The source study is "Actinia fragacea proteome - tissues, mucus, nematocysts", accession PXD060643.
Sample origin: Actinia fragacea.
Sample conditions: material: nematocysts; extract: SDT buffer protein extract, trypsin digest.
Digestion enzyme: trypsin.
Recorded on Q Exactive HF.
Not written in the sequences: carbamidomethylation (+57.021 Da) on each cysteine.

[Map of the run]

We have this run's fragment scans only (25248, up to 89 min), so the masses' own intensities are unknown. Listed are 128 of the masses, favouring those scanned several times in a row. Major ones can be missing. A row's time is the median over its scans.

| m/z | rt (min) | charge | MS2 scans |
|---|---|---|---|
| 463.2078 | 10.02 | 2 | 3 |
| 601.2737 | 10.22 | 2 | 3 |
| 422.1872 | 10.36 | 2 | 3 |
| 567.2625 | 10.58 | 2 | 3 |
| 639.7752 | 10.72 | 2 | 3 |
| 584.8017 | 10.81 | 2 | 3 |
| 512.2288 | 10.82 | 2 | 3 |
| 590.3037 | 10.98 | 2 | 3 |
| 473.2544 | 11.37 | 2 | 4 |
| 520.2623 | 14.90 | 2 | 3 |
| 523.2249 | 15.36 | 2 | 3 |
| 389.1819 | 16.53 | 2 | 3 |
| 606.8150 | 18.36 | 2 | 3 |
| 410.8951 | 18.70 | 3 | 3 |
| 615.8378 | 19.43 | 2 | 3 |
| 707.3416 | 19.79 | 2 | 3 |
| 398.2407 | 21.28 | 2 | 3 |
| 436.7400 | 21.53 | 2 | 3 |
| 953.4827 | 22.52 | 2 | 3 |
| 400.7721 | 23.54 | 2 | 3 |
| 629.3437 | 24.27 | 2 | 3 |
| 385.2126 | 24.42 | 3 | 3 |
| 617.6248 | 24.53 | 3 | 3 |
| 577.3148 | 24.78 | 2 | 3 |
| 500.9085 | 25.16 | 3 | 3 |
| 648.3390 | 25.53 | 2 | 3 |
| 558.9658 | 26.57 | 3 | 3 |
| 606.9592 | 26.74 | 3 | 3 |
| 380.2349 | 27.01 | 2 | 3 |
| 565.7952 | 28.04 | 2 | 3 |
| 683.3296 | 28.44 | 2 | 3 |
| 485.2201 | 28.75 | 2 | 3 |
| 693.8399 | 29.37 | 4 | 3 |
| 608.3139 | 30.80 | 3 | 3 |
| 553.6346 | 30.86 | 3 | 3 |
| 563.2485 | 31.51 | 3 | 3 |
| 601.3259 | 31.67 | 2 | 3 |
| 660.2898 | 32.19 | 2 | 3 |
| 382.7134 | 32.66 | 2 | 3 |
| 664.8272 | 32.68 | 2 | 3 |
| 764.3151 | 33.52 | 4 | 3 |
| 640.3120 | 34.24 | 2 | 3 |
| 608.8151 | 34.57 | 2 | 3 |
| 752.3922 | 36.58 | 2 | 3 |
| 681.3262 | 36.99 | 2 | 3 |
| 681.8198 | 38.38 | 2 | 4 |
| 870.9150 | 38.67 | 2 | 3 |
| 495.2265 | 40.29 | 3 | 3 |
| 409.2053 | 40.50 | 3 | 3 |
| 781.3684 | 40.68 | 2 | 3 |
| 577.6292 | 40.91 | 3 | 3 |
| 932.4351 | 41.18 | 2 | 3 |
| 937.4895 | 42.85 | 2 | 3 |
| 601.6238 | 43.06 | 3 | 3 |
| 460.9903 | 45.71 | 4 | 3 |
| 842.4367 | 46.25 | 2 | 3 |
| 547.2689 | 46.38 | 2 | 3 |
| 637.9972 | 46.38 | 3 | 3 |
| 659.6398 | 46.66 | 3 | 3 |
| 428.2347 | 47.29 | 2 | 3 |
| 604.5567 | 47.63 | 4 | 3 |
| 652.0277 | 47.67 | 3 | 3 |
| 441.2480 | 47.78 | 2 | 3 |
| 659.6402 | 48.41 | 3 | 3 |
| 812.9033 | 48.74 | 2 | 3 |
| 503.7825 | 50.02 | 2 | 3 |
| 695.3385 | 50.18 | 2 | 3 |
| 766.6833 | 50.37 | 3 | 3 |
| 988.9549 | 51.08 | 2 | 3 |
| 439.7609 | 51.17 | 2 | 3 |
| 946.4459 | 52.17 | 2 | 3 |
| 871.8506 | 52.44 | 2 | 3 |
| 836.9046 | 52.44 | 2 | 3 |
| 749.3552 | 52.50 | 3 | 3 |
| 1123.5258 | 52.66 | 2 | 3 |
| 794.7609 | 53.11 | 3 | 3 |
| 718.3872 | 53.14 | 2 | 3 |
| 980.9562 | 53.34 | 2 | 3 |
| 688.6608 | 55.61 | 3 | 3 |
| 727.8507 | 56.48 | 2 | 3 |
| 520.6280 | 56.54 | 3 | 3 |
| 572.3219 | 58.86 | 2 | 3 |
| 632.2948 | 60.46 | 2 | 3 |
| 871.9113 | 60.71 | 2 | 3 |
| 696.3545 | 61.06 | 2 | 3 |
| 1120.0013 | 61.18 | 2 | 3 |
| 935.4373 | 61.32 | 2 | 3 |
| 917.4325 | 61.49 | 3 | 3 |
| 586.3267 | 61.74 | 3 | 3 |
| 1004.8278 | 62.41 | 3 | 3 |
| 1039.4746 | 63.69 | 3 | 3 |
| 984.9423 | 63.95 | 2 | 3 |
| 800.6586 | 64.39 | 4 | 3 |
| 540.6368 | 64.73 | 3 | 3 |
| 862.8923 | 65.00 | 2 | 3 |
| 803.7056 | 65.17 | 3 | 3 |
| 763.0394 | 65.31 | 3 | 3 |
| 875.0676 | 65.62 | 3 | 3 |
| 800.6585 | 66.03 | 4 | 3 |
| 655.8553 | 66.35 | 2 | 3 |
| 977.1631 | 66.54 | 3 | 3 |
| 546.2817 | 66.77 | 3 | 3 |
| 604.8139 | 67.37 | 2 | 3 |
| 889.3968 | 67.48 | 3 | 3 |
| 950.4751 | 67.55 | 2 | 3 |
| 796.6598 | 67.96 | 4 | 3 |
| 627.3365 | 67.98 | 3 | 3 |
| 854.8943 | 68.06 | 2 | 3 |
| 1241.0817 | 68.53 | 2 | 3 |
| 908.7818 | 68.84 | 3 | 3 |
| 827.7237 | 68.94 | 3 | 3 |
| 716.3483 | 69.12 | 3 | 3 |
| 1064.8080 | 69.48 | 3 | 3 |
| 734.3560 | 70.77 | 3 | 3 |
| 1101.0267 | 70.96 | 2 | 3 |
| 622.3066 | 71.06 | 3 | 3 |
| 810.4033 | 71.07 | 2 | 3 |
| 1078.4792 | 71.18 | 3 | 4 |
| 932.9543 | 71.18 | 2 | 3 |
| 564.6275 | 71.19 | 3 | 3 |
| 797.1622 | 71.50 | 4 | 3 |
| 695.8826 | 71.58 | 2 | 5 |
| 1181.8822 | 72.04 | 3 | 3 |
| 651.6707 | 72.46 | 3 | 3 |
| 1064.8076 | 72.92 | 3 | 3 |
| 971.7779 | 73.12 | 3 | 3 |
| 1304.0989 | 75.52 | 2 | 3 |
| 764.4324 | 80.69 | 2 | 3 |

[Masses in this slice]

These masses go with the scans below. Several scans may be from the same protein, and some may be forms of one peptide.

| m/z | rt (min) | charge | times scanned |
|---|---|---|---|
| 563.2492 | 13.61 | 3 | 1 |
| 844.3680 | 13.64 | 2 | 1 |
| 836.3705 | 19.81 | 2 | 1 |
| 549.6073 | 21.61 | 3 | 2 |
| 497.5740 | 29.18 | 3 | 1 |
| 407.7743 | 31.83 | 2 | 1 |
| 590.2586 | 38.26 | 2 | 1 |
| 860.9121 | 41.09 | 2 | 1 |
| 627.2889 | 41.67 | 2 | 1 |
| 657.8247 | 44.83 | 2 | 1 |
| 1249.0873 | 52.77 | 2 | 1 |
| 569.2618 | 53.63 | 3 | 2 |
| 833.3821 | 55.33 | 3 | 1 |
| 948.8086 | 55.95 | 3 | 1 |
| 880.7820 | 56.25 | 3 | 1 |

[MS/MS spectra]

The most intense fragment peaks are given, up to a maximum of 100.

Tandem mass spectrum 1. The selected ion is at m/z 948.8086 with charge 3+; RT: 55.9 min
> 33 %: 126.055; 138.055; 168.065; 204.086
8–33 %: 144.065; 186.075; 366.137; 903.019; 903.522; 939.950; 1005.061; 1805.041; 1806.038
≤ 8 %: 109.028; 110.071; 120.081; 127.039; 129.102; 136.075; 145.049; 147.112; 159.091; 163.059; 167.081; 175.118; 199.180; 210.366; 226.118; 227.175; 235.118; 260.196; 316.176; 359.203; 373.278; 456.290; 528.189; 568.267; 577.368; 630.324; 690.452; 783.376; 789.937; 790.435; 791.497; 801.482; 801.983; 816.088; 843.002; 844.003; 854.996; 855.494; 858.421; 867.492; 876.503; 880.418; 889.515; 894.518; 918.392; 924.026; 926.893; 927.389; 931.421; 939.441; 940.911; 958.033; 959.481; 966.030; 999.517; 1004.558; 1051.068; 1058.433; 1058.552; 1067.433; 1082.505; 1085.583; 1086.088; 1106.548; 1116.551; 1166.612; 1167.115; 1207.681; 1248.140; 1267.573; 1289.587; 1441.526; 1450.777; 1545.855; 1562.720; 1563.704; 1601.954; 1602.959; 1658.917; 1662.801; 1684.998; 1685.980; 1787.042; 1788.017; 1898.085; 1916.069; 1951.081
Top candidate: LLKDQN[Glycan:HexNAc3Hex3Fuc1]VTLGFILK isolated at M+1
Estimated confidence: 90%
Alternative assignments: n/a
Fragment annotation:
HexNAc 204.086
HexNAc fragment 138.055
HexNAc-2H2O 168.065
Y1(2+) 13C 903.522
HexNAc-H2O 186.075
Y1 13C 1806.038
Y1(2+) 903.019
Y2(2+) 13C 1005.061
Y1 1805.041
HexNAc fragment 144.065
HexHexNAc 366.137
Y3(2+) 13C 1086.088
y1-H2O 129.102
Y0(2+) 13C 801.983
Y0 13C 1602.959
Y0 1601.954
Y4(2+) 13C 1167.115
Y0(2+) 801.482
y7 791.497
Y2(2+) 1004.558
y5 577.368
Hex2HexNAc 528.189
Y1+Fuc 1951.081
y1 147.112
y2 260.196
Y4(2+) 1166.612
Y3(2+) 1085.583
imm F 120.081
y6 690.452
a2 199.180
y3 373.278
b2 227.175

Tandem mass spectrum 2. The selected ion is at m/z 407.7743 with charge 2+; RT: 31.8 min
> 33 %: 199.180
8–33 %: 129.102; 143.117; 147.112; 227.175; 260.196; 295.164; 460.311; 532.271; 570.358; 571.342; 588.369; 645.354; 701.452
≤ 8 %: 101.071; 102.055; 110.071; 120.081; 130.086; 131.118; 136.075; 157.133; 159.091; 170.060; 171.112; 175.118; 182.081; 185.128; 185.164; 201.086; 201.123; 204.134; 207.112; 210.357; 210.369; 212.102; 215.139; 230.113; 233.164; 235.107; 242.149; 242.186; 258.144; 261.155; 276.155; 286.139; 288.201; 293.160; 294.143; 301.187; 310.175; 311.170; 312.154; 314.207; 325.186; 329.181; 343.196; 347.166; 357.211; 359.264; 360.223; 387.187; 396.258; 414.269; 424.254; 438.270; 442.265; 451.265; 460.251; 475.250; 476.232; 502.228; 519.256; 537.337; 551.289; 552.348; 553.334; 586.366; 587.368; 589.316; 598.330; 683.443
Top candidate: LLQTLVK
Estimated confidence: 65%
Alternative assignments: LLQTVLK (confidence 25%)
These differ by one swap of neighbours.
Fragment annotation for the leading candidate:
a2 199.180
y6 701.452
b2 227.175
y5 588.369
y1 147.112
y5-NH3 571.342
y4 460.311
y1-H2O 129.102
y5-H2O 570.358
y1-NH3 130.086
internal LQ 242.149
internal QTLV 442.265
imm Q 101.071
y3 359.264
internal LQT 343.196
internal QT 230.113
internal QT-H2O 212.102
internal LQT-H2O 325.186
y6-H2O 683.443
internal TLV 314.207
internal TL 215.139
b4-H2O 438.270

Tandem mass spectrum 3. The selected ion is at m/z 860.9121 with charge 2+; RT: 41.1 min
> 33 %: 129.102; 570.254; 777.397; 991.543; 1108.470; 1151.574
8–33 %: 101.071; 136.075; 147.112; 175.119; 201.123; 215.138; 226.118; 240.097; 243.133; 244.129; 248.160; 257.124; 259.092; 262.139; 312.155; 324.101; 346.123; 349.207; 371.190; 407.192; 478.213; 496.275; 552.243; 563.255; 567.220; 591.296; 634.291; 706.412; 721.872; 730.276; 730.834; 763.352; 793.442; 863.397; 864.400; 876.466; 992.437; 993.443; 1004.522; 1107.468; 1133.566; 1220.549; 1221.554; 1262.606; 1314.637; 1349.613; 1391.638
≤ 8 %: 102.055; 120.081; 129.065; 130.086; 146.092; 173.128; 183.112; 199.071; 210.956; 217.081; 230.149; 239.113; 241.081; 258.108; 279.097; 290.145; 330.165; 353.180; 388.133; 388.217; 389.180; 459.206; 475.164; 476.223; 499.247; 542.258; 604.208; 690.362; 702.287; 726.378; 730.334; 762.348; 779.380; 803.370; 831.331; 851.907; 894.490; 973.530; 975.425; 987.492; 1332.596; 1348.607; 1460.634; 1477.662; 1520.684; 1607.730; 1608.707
Top candidate: YDKYCPTSPLFTTK
Estimated confidence: 99%
Alternative assignments: n/a
Fragment annotation:
y9 991.543
y1-H2O 129.102
y10 1151.574
b4 570.254
y6 706.412
y11 1314.637
y10-H2O 1133.566
y4 496.275
b3 407.192
b4-H2O 552.243
y3 349.207
y2 248.160
y12(2+) 721.872
internal DK 244.129
y7 793.442
y1 147.112
imm Y 136.075
internal YC 324.101
internal DKYC 567.220
a4 542.258
b3-H2O 389.180
y13(2+) 779.380
y9-H2O 973.530
y8 894.490
y1-NH3 130.086
precursor-H2O(2+) 851.907
y2-H2O 230.149
y7-H2O(2+) 388.217
b2 279.097
imm F 120.081

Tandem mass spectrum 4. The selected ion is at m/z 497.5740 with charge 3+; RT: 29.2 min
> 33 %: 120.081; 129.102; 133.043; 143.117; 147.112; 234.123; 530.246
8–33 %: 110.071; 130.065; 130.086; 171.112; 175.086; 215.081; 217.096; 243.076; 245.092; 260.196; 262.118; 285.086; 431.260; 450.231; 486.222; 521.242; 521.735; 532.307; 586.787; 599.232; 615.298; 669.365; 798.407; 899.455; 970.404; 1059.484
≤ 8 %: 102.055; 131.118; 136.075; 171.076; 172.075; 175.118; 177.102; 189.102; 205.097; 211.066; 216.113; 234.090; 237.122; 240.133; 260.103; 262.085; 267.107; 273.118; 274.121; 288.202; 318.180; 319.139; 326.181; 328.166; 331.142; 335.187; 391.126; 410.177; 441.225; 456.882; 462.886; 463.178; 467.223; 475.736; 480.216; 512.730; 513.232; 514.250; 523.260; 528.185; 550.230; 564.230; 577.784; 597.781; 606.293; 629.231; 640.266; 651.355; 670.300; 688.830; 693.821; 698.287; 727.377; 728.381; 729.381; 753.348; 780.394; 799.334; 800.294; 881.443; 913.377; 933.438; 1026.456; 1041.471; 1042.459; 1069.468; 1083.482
Top candidate: NFGLCTEHTGNLK
Estimated confidence: 99%
Alternative assignments: n/a
Fragment annotation:
a2 234.123
imm F 120.081
y9(2+) 530.246
imm C(cam) 133.043
internal GL-CO 143.117
y1-H2O 129.102
y1 147.112
y11(2+) 615.298
y8 899.455
y5 532.307
y6 669.365
y1-NH3 130.086
imm H 110.071
y9 1059.484
b2 262.118
y7 798.407
y4 431.260
y9-NH3(2+) 521.735
y10(2+) 586.787
y2 260.196
y8(2+) 450.231
internal GL 171.112
y9-H2O(2+) 521.242
b2-NH3 245.092
b3 319.139
y6(2+) 335.187
internal GLC 331.142
y11-H2O(2+) 606.293
y6-H2O 651.355
internal LC 274.121
internal CT-CO 234.090
internal TGN 273.118
y7-H2O 780.394
imm E 102.055
internal CT 262.085
internal FG 205.097
y9-H2O 1041.471
y6-H2O(2+) 326.181
y12(2+) 688.830
internal HTGN 410.177
internal CTEH 528.185
y8-H2O 881.443
y10-H2O(2+) 577.784
b10-H2O(2+) 550.230
y8-H2O(2+) 441.225
internal FGL 318.180
internal EH 267.107
internal FG-CO 177.102
internal CTE 391.126

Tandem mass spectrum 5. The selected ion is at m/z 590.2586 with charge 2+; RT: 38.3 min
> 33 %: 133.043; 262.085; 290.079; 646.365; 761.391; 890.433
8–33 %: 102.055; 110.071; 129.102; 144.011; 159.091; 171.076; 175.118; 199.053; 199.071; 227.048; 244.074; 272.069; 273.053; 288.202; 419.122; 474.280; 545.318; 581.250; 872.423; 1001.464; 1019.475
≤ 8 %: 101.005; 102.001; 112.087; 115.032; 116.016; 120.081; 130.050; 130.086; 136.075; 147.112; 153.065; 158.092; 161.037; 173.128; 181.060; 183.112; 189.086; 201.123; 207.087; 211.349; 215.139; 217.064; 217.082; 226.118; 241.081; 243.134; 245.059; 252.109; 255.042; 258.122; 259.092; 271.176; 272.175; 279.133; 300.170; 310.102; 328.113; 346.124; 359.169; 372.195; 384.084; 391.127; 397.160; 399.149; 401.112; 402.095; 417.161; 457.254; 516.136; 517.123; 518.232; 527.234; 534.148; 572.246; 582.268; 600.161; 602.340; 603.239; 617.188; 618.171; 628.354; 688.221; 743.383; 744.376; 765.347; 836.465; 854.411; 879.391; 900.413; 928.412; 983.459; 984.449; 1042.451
Top candidate: CEEDTAWLR
Estimated confidence: 99%
Alternative assignments: n/a
Fragment annotation:
y7 890.433
a2 262.085
y5 646.365
y6 761.391
a1 133.043
b2 290.079
y1 175.118
y4 545.318
y3 474.280
internal DT-H2O 199.071
y8 1019.475
y7-H2O 872.423
y2 288.202
b3 419.122
precursor-H2O(2+) 581.250
y8-H2O 1001.464
imm E 102.055
b2-H2O 272.069
imm W 159.091
y3-NH3 457.254
y2-NH3 271.176
b4-H2O 516.136
b4 534.148
y6-H2O 743.383
internal EDT-H2O 328.113
b3-H2O 401.112
internal EE-H2O 241.081
y1-NH3 158.092
y5-H2O 628.354
internal WL-CO 272.175
internal EDTA 417.161
internal EE 259.092
a3 391.127
internal TAW 359.169
y6-H2O(2+) 372.195
internal DT 217.082
b5-H2O 617.188
internal EDT 346.124
imm R-NH3 112.087
b6-H2O 688.221
internal DT-CO 189.086
internal WL 300.170
internal AW 258.122

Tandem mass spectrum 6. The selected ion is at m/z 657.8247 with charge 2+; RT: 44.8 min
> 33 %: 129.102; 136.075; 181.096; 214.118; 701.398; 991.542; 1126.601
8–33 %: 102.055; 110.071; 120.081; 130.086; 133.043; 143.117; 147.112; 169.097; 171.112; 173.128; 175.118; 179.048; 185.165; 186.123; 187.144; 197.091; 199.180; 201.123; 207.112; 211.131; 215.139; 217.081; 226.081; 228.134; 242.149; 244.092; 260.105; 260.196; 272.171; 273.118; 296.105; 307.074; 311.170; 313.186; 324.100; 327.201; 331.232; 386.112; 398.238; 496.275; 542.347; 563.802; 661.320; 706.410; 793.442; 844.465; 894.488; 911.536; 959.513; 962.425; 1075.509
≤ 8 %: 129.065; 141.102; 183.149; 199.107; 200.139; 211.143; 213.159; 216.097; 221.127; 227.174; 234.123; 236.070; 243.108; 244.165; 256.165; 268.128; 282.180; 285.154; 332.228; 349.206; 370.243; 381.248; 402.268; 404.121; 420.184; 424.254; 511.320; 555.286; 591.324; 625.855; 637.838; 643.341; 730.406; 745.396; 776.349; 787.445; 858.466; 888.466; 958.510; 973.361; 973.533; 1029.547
Against scan 3, this peptide measures about 406.17 Da lighter. Shared peaks include that scan's y1, y3, y4, y6, y7, y8 and y9.
Top candidate: YCPTSPLFTTK
Estimated confidence: 99%
Alternative assignments: n/a
Fragment annotation:
y9 991.542
imm Y 136.075
y1-H2O 129.102
y1 147.112
b2 324.100
y6 706.410
y4 496.275
imm F 120.081
imm C(cam) 133.043
y7 793.442
a2 296.105
y1-NH3 130.086
y8 894.488
y9-H2O 973.533
internal PTSPLF 643.341
y3 349.206

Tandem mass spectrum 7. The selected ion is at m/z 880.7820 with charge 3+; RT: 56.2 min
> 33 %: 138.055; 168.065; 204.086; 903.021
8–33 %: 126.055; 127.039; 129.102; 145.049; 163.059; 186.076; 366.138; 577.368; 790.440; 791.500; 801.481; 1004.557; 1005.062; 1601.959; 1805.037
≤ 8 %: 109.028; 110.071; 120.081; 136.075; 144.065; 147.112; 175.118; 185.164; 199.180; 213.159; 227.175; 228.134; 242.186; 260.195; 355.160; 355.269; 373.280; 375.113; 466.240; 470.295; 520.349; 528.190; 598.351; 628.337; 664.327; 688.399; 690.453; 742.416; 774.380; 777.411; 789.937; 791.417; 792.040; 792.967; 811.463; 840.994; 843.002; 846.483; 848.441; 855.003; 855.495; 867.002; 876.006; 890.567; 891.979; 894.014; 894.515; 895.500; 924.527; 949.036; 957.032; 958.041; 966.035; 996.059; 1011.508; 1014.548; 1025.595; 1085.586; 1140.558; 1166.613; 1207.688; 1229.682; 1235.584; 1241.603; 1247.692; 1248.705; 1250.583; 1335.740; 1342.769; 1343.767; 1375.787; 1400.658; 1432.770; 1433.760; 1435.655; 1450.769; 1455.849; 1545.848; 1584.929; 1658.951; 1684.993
Top candidate: LLKDQN[Glycan:HexNAc2Hex3Fuc1]VTLGFILK
Estimated confidence: 90%
Alternative assignments: n/a
Fragment annotation:
Y1(2+) 903.021
HexNAc 204.086
HexNAc fragment 138.055
HexNAc-2H2O 168.065
Y0(2+) 801.481
Y1 1805.037
Y2(2+) 13C 1005.062
HexNAc-H2O 186.076
Y2(2+) 1004.557
y1-H2O 129.102
HexHexNAc 366.138
Y0 1601.959
y7 791.500
y5 577.368
Y3(2+) 1085.586
y1 147.112
y2 260.195
y3 373.280
y12(2+) 688.399
Hex2HexNAc 528.190
a2 199.180
y6 690.453
y8 890.567
b4 470.295
HexNAc fragment 144.065
imm F 120.081
y11 13C 1248.705
b11 1229.682
y11 1247.692
y2-H2O 242.186
b7 811.463
Y4(2+) 1166.613
b12 13C 1343.767
b12 1342.769
b3 355.269
y4 520.349
b2 227.175
b9 1025.595
b13 1455.849
y12 1375.787
b5 598.351

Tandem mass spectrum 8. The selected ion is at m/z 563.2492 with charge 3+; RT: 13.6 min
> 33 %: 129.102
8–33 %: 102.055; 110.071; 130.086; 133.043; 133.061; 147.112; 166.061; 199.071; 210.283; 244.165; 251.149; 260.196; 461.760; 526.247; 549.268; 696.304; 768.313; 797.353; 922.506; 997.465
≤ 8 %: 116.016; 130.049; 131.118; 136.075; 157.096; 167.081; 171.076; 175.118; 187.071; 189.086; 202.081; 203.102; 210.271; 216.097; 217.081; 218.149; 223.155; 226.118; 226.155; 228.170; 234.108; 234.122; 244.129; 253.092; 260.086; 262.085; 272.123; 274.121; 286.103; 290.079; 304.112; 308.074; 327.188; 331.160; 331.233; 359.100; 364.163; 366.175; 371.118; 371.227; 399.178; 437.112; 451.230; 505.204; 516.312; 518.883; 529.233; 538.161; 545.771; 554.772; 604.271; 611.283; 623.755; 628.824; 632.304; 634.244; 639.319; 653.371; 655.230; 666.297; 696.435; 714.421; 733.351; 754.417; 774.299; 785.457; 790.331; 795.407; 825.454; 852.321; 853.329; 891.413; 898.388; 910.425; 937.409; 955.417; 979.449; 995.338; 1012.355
Top candidate: VKDTCEGTTM[Oxidation]CEIK
Estimated confidence: 99%
Alternative assignments: n/a
Fragment annotation:
y1-H2O 129.102
y1 147.112
imm E 102.055
y1-NH3 130.086
y2 260.196
imm C(cam) 133.043
y5 696.304
y4 549.268
y6 797.353
y5-CH4SO 632.304
y6-CH4SO 733.351
y8 955.417
b2 228.170
y8-H2O 937.409
y7 898.388
y6(2+) 399.178
b7 790.331
b5 604.271
y3-H2O 371.227

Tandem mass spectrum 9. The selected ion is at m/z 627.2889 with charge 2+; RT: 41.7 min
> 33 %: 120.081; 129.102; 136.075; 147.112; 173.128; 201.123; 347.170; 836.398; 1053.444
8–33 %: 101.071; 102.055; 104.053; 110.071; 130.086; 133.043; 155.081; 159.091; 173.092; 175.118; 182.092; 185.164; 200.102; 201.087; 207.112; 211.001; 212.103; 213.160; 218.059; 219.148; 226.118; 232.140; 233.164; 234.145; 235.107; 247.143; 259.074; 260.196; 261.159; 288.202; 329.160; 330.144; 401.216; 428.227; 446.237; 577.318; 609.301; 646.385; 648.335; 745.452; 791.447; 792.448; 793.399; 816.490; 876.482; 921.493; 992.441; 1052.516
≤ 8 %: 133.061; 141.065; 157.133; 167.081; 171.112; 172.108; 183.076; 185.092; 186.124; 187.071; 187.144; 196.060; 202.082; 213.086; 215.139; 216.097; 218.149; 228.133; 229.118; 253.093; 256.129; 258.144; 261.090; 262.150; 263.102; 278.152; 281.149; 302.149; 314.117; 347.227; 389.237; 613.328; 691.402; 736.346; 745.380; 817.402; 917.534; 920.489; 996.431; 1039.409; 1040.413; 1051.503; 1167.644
Top candidate: SLGCGMCVEIK
Estimated confidence: 99%
Alternative assignments: n/a
Fragment annotation:
a2 173.128
y1-H2O 129.102
y9 1053.444
y1 147.112
y7 836.398
b2 201.123
imm M 104.053
imm E 102.055
y1-NH3 130.086
y5 648.335
y2 260.196
imm C(cam) 133.043
y3 389.237
y8 996.431
b3 258.144
Another precursor seems to contribute: YATTAVTASVLR (2+), giving y1 175.118, b2 235.107, y2 288.202, y6 646.385, y7 745.452, y8 816.490, y9 917.534

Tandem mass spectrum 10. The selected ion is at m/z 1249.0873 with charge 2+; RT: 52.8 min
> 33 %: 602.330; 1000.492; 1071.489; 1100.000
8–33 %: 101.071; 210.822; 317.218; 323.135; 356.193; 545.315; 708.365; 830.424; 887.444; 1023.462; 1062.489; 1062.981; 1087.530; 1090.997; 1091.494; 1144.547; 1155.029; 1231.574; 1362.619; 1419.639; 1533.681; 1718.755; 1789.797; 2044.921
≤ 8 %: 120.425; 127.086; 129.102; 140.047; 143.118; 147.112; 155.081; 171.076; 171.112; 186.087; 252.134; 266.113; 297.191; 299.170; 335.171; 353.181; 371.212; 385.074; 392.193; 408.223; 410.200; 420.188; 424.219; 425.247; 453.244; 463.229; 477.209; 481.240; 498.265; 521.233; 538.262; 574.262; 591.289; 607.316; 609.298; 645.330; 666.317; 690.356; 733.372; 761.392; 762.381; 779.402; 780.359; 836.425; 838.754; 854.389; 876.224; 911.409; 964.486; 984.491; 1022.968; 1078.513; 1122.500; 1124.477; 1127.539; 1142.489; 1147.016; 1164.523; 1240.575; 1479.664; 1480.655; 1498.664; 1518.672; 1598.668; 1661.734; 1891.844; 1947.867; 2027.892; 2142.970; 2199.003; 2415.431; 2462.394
Top candidate: GLQGPPGTAGQNGMSGSP[Oxidation]GPMGPMGLK
Estimated confidence: 99%
Alternative assignments: n/a
Fragment annotation:
y10 1000.492
y23(2+) 1071.489
y6 602.330
y24(2+) 1100.000
y13 1231.574
y15 1419.639
y18 1718.755
y12 1144.547
y8 830.424
y23-NH3(2+) 1062.981
y3 317.218
y19 1789.797
y16 1533.681
y11 1087.530
y5 545.315
y24-NH3(2+) 1091.494
y22 2044.921
b4 356.193
y23-H2O(2+) 1062.489
y22(2+) 13C 1023.462
imm Q 101.071
y9 887.444
b8 708.365
y24-H2O(2+) 1090.997
y25-H2O(2+) 1155.029
y14 1362.619
b9-H2O 761.392
b8-H2O 690.356
internal GP-CO 127.086
internal GP 155.081
y17 1661.734
precursor-NH3(2+) 1240.575
y22(2+) 1022.968
internal PPGT 353.181
b9 779.402
b3 299.170
y1 147.112
internal PPGTA 424.219
internal PPGTAG 481.240
internal QG 186.087
b5 453.244
internal GPP 252.134
y1-H2O 129.102
b2 171.112
b17-NH3 1480.655
y24 2199.003
b7 607.316
a2 143.118
b9-NH3 762.381
b11 964.486
b17-H2O 1479.664
y21 1947.867
a5 425.247
y7 733.372
internal P[Oxidation]G 171.076
b10 836.425
y22-NH3 2027.892

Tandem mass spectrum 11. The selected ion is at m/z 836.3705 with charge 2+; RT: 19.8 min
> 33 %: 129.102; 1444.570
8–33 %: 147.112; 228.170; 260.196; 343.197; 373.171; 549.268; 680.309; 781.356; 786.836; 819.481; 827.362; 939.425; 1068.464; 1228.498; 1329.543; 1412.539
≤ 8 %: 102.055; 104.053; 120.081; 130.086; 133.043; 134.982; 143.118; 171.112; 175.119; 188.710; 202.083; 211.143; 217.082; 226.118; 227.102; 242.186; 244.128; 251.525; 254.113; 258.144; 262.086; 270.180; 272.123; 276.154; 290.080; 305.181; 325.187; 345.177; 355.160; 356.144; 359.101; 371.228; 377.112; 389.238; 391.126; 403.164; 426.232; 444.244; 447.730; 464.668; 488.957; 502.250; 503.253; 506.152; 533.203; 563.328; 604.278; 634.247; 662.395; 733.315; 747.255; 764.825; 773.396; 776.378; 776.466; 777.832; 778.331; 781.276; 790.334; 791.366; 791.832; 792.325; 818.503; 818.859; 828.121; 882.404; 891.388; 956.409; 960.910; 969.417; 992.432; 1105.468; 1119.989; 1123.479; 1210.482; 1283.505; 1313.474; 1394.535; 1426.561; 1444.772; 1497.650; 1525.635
Against scan 8, the neutral mass is about 16.00 Da lighter. The peaks in common include that scan's b2, b5, b7, y1, y2 and y4. Shifted by that mass: scan 8's y5 to 680.309, y6 to 781.356, y7 to 882.404, y8 to 939.425.
Top candidate: VKDTCEGTTMCEIK
Estimated confidence: 99%
Alternative assignments: n/a
Fragment annotation:
y1-H2O 129.102
y12 1444.570
y13(2+) 786.836
y8 939.425
y11 1329.543
b3 343.197
b2 228.170
y10 1228.498
y1 147.112
y2 260.196
y4 549.268
y9 1068.464
precursor-H2O(2+) 827.362
y6 781.356
b12 1412.539
y5 680.309
y1-NH3 130.086
y7 882.404
y13-H2O(2+) 13C 778.331
y12-H2O 1426.561
b6 733.315
b4 444.244
internal CE 290.080
y13-H2O(2+) 777.832
b10 1123.479
b9 992.432
internal KD 244.128
b8 891.388
b3-H2O 325.187
internal DTC-H2O 359.101
y3-H2O 371.228
b11 1283.505
b12-H2O 1394.535
internal DTCE 506.152
b13 1525.635
imm C(cam) 133.043
y10-H2O 1210.482
y3 389.238
b7 790.334
internal DTC 377.112
imm M 104.053
b5 604.278
internal CEI 403.164
b2-NH3 211.143
b4-H2O 426.232
b10-H2O 1105.468
internal DT 217.082
y2-H2O 242.186
imm E 102.055
internal KDT 345.177
internal TCE 391.126
internal TC 262.086

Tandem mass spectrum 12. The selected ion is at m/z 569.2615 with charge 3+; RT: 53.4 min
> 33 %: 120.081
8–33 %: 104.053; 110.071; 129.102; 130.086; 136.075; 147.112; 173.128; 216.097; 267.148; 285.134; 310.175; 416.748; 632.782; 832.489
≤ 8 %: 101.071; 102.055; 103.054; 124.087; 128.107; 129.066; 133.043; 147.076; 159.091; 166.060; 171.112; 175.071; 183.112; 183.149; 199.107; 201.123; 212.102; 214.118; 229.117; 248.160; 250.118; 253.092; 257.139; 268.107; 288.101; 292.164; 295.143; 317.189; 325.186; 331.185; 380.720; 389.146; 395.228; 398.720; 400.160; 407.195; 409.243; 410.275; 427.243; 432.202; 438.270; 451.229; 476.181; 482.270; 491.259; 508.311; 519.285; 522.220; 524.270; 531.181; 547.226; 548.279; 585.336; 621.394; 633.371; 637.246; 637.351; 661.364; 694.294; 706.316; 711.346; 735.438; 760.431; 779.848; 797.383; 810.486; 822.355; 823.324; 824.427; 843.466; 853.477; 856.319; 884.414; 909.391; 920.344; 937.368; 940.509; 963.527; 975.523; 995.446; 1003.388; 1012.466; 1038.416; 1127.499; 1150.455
Top candidate: FFFHDQSCLDVYK
Estimated confidence: 99%
Alternative assignments: n/a
Fragment annotation:
imm F 120.081
imm Y 136.075
a2 267.148
y1 147.112
y2 310.175
internal FH 285.134
y1-H2O 129.102
imm H 110.071
y10(2+) 632.782
internal QS 216.097
y1-NH3 130.086
y9 1127.499
y4 524.270
y3 409.243
internal HD 253.092
y5 637.351
internal LD-CO 201.123
imm C(cam) 133.043
internal FH-CO 257.139
y2-NH3(2+) 147.076
internal FFH 432.202
y7 884.414
y11(2+) 706.316
internal FHD 400.160
internal CLD 389.146
b2 295.143
internal FFHD 547.226
y6 797.383
b5 694.294
y12(2+) 779.848
b6 822.355
y8 1012.466
y8-NH3 995.446
y2-H2O 292.164
internal LD 229.117
internal SCLD 476.181
b7 909.391
imm Q 101.071

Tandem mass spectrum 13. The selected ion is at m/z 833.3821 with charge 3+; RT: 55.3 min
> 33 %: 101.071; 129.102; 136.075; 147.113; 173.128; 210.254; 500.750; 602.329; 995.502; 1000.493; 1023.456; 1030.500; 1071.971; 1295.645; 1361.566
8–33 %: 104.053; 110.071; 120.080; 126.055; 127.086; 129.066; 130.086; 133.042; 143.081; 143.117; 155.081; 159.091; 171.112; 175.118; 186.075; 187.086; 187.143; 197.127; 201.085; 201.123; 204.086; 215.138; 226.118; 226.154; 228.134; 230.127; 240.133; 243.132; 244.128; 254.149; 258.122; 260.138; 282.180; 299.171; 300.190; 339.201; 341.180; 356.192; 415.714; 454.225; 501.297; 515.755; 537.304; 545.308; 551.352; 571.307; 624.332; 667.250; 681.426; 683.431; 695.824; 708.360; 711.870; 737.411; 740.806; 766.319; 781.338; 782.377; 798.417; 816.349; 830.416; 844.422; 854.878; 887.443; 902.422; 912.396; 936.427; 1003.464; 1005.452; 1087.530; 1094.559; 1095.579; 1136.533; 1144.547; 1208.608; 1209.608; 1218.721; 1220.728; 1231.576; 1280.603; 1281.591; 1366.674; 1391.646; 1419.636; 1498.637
Relative to scan 10, the neutral mass is about 0.96 Da heavier. Recurring here: scan 10's y6, y8, y9, y10, y11, y12, y13 and y15. Moved by the same mass, divided by the ion's charge: scan 10's y22(2+) to 1023.456, y23(2+) to 1071.971.
Top candidate: GLQGPPGTAGQ[Deamidated]NGMSGSP[Oxidation]GPMGPMGLK
Estimated confidence: 99%
Alternative assignments: n/a
Fragment annotation:
y10 1000.493
imm Q 101.071
y10(2+) 500.750
y1 147.113
y1-H2O 129.102
y22(2+) 1023.456
y23(2+) 1071.971
y6 602.329
b13 1136.533
y8 830.416
y12 1144.547
y9 887.443
a2 143.117
b2 171.112
y1-NH3 130.086
b3 299.171
y13 1231.576
imm M 104.053
y5 545.308
b4 356.192
b17 1498.637
y8(2+) 415.714
b8 708.360
y15 1419.636
y3-NH3 300.190
y11 1087.530

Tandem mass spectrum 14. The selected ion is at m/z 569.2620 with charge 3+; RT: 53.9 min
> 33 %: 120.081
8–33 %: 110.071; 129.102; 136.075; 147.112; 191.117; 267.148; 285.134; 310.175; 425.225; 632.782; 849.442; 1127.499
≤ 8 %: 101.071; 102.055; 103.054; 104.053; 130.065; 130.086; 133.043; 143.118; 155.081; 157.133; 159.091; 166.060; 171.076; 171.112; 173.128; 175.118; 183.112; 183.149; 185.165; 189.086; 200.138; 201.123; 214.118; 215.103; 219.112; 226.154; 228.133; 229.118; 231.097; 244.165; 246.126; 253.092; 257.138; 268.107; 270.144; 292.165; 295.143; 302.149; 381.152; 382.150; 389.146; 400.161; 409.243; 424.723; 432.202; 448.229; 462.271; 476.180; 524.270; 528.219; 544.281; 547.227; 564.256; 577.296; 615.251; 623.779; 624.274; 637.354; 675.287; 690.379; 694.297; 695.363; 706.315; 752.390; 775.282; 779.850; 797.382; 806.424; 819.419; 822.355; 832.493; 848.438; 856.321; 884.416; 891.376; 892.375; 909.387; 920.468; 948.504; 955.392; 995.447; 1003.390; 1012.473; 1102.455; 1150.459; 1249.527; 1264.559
Same precursor as scan 12. Shared peaks include that scan's y5, y6, y7, y8, y9, y10(2+), y11(2+) and y12(2+).
Top candidate: FFFHDQSCLDVYK
Estimated confidence: 99%
Alternative assignments: n/a
Fragment annotation:
imm F 120.081
a2 267.148
y2 310.175
imm Y 136.075
y1 147.112
y10(2+) 632.782
y1-H2O 129.102
imm H 110.071
internal FH 285.134
y9 1127.499
y4 524.270
y1-NH3 130.086
y5 637.354
internal HD 253.092
y3 409.243
y11(2+) 706.315
imm C(cam) 133.043
internal FHD 400.161
imm Q 101.071
y7 884.416
y6 797.382
internal FFH 432.202
internal FH-CO 257.138
internal CLD 389.146
b2 295.143
y8-NH3 995.447
y12(2+) 779.850
y10-NH3(2+) 624.274
y8 1012.473
internal FFHD 547.227
y2-H2O 292.165
b5 694.297
internal LD-CO 201.123
internal LD 229.118
y10 1264.559
internal SCLD 476.180
b6 822.355
internal FHDQ 528.219
y9(2+) 564.256
internal DV 215.103
b7-H2O 13C 892.375
b7-H2O 891.376
b7 909.387
y10-H2O(2+) 623.779
internal HDQ 381.152

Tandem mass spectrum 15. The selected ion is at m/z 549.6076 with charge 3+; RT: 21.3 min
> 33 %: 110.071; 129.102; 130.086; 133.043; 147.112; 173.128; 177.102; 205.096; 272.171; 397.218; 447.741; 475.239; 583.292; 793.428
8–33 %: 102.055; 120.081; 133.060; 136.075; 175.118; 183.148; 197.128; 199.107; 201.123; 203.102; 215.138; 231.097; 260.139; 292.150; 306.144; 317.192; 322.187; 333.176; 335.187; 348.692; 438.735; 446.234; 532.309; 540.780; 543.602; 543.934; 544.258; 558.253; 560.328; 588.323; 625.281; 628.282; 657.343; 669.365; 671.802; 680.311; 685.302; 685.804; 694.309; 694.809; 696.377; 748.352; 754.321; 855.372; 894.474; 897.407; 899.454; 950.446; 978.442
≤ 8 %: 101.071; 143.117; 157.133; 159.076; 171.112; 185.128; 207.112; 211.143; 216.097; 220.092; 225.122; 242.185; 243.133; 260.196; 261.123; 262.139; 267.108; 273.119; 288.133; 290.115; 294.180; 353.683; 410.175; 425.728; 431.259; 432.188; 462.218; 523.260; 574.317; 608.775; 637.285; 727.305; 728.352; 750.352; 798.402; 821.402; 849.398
Relative to scan 4, this peptide measures about 156.10 Da heavier. Shared peaks include that scan's y1, y2, y4, y5, y6, y6(2+), y7 and y8. Shifted by that mass: scan 4's b3 to 475.239 (b4 here).
Top candidate: RNFGLCTEHTGNLK
Estimated confidence: 99%
Alternative assignments: n/a
Fragment annotation:
y1-H2O 129.102
imm H 110.071
y1 147.112
y1-NH3 130.086
imm C(cam) 133.043
b4 475.239
b5 588.323
b8 978.442
b12(2+) 13C 694.809
b12(2+) 694.309
imm F 120.081
imm E 102.055
y6 669.365
b9(2+) 558.253
y5 532.309
precursor-NH3(3+) 543.934
a5 560.328
b12-H2O(2+) 13C 685.804
y6(2+) 335.187
b12-H2O(2+) 685.302
b6 748.352
a8 950.446
b11-H2O(2+) 628.282
precursor-H2O(3+) 543.602
y8 899.454
b10(2+) 608.775
y2 260.196
y4 431.259
b11(2+) 637.285
internal GLCT 432.188
b7 849.398
a7 821.402
internal TGN 273.119
y7 798.402
internal HTGN 410.175
y2-H2O 242.185
Another precursor seems to contribute: GFTPLHEAAR (2+), giving y1 175.118, b2 205.096, b3 306.144, y3 317.192, y4 446.234, y5 583.292, y6 696.377, y7 793.428, y8 894.474

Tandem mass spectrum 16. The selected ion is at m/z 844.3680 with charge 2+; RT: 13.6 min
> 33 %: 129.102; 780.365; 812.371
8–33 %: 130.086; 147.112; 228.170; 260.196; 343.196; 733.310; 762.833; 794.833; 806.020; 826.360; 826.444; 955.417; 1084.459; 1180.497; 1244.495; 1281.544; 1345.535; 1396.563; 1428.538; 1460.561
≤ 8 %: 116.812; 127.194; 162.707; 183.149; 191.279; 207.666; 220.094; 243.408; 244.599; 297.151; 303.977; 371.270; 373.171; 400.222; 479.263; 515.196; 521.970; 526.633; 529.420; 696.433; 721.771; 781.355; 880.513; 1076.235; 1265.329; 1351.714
Same neutral mass as scan 8, at another charge and at about the same time. Recurring here: that scan's b2, y1, y2 and y8.
Top candidate: VKDTCEGTTM[Oxidation]CEIK
Estimated confidence: 99%
Alternative assignments: n/a
Fragment annotation:
y1-H2O 129.102
precursor-CH4SO(2+) 812.371
y12 1460.561
y12-CH4SO 1396.563
y1-NH3 130.086
b2 228.170
y11 1345.535
y9 1084.459
y8 955.417
y11-CH4SO 1281.544
b3 343.196
b6 733.310
y1 147.112
y13(2+) 794.833
y13-CH4SO(2+) 762.833
y10-CH4SO 1180.497
y2 260.196
y10 1244.495
b12 1428.538

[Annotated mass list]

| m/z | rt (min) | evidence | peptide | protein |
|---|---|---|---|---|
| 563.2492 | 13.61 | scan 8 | VKDTCEGTTM[Oxidation]CEIK | Complement C1q subcomponent subunit B-like isoform X1 (A0A6P8IDG2) |
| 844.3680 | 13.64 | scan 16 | VKDTCEGTTM[Oxidation]CEIK | Complement C1q subcomponent subunit B-like isoform X1 (A0A6P8IDG2) |
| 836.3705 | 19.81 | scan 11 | VKDTCEGTTMCEIK | Complement C1q subcomponent subunit B-like isoform X1 (A0A6P8IDG2) |
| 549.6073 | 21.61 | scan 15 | RNFGLCTEHTGNLK | Complement C1q subcomponent subunit B-like isoform X1 (A0A6P8IDG2) |
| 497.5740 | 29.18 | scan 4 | NFGLCTEHTGNLK | Complement C1q subcomponent subunit B-like isoform X1 (A0A6P8IDG2) |
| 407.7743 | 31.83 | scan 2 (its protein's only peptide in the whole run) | LLQTLVK (uncertain) | Inositol 1,4,5-trisphosphate receptor (A0A6P8IUM8), if the peptide is right (rests on one peptide) |
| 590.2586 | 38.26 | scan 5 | CEEDTAWLR | Complement C1q subcomponent subunit B-like isoform X1 (A0A6P8IDG2) |
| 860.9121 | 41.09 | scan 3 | YDKYCPTSPLFTTK | Complement C1q subcomponent subunit B-like isoform X1 (A0A6P8IDG2) |
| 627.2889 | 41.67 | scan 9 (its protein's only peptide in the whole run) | SLGCGMCVEIK | Uncharacterized protein LOC116306284 isoform X1 (A0A6P8IXN3) (rests on one peptide) |
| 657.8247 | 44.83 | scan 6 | YCPTSPLFTTK | Complement C1q subcomponent subunit B-like isoform X1 (A0A6P8IDG2) |
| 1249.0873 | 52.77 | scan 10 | GLQGPPGTAGQNGMSGSP[Oxidation]GPMGPMGLK | Complement C1q subcomponent subunit B-like isoform X1 (A0A6P8IDG2) |
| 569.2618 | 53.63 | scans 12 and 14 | FFFHDQSCLDVYK | Complement C1q subcomponent subunit B-like isoform X1 (A0A6P8IDG2) |
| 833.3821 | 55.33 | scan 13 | GLQGPPGTAGQ[Deamidated]NGMSGSP[Oxidation]GPMGPMGLK | Complement C1q subcomponent subunit B-like isoform X1 (A0A6P8IDG2) |
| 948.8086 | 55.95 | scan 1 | LLKDQN[Glycan:HexNAc3Hex3Fuc1]VTLGFILK isolated at M+1 | Complement C1q subcomponent subunit B-like isoform X1 (A0A6P8IDG2) |
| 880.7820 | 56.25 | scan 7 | LLKDQN[Glycan:HexNAc2Hex3Fuc1]VTLGFILK | Complement C1q subcomponent subunit B-like isoform X1 (A0A6P8IDG2) |

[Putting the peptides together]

- Scans 1, 3, 4, 5, 6, 7, 8, 10, 11, 12, 13, 14, 15 and 16: 9 peptides of Complement C1q subcomponent subunit B-like isoform X1 (LOC116299674, A0A6P8IDG2, Actinia tenebrosa). These scans cover residues 35-75, 151-159, 176-217 and 221-233 of its 263 residues.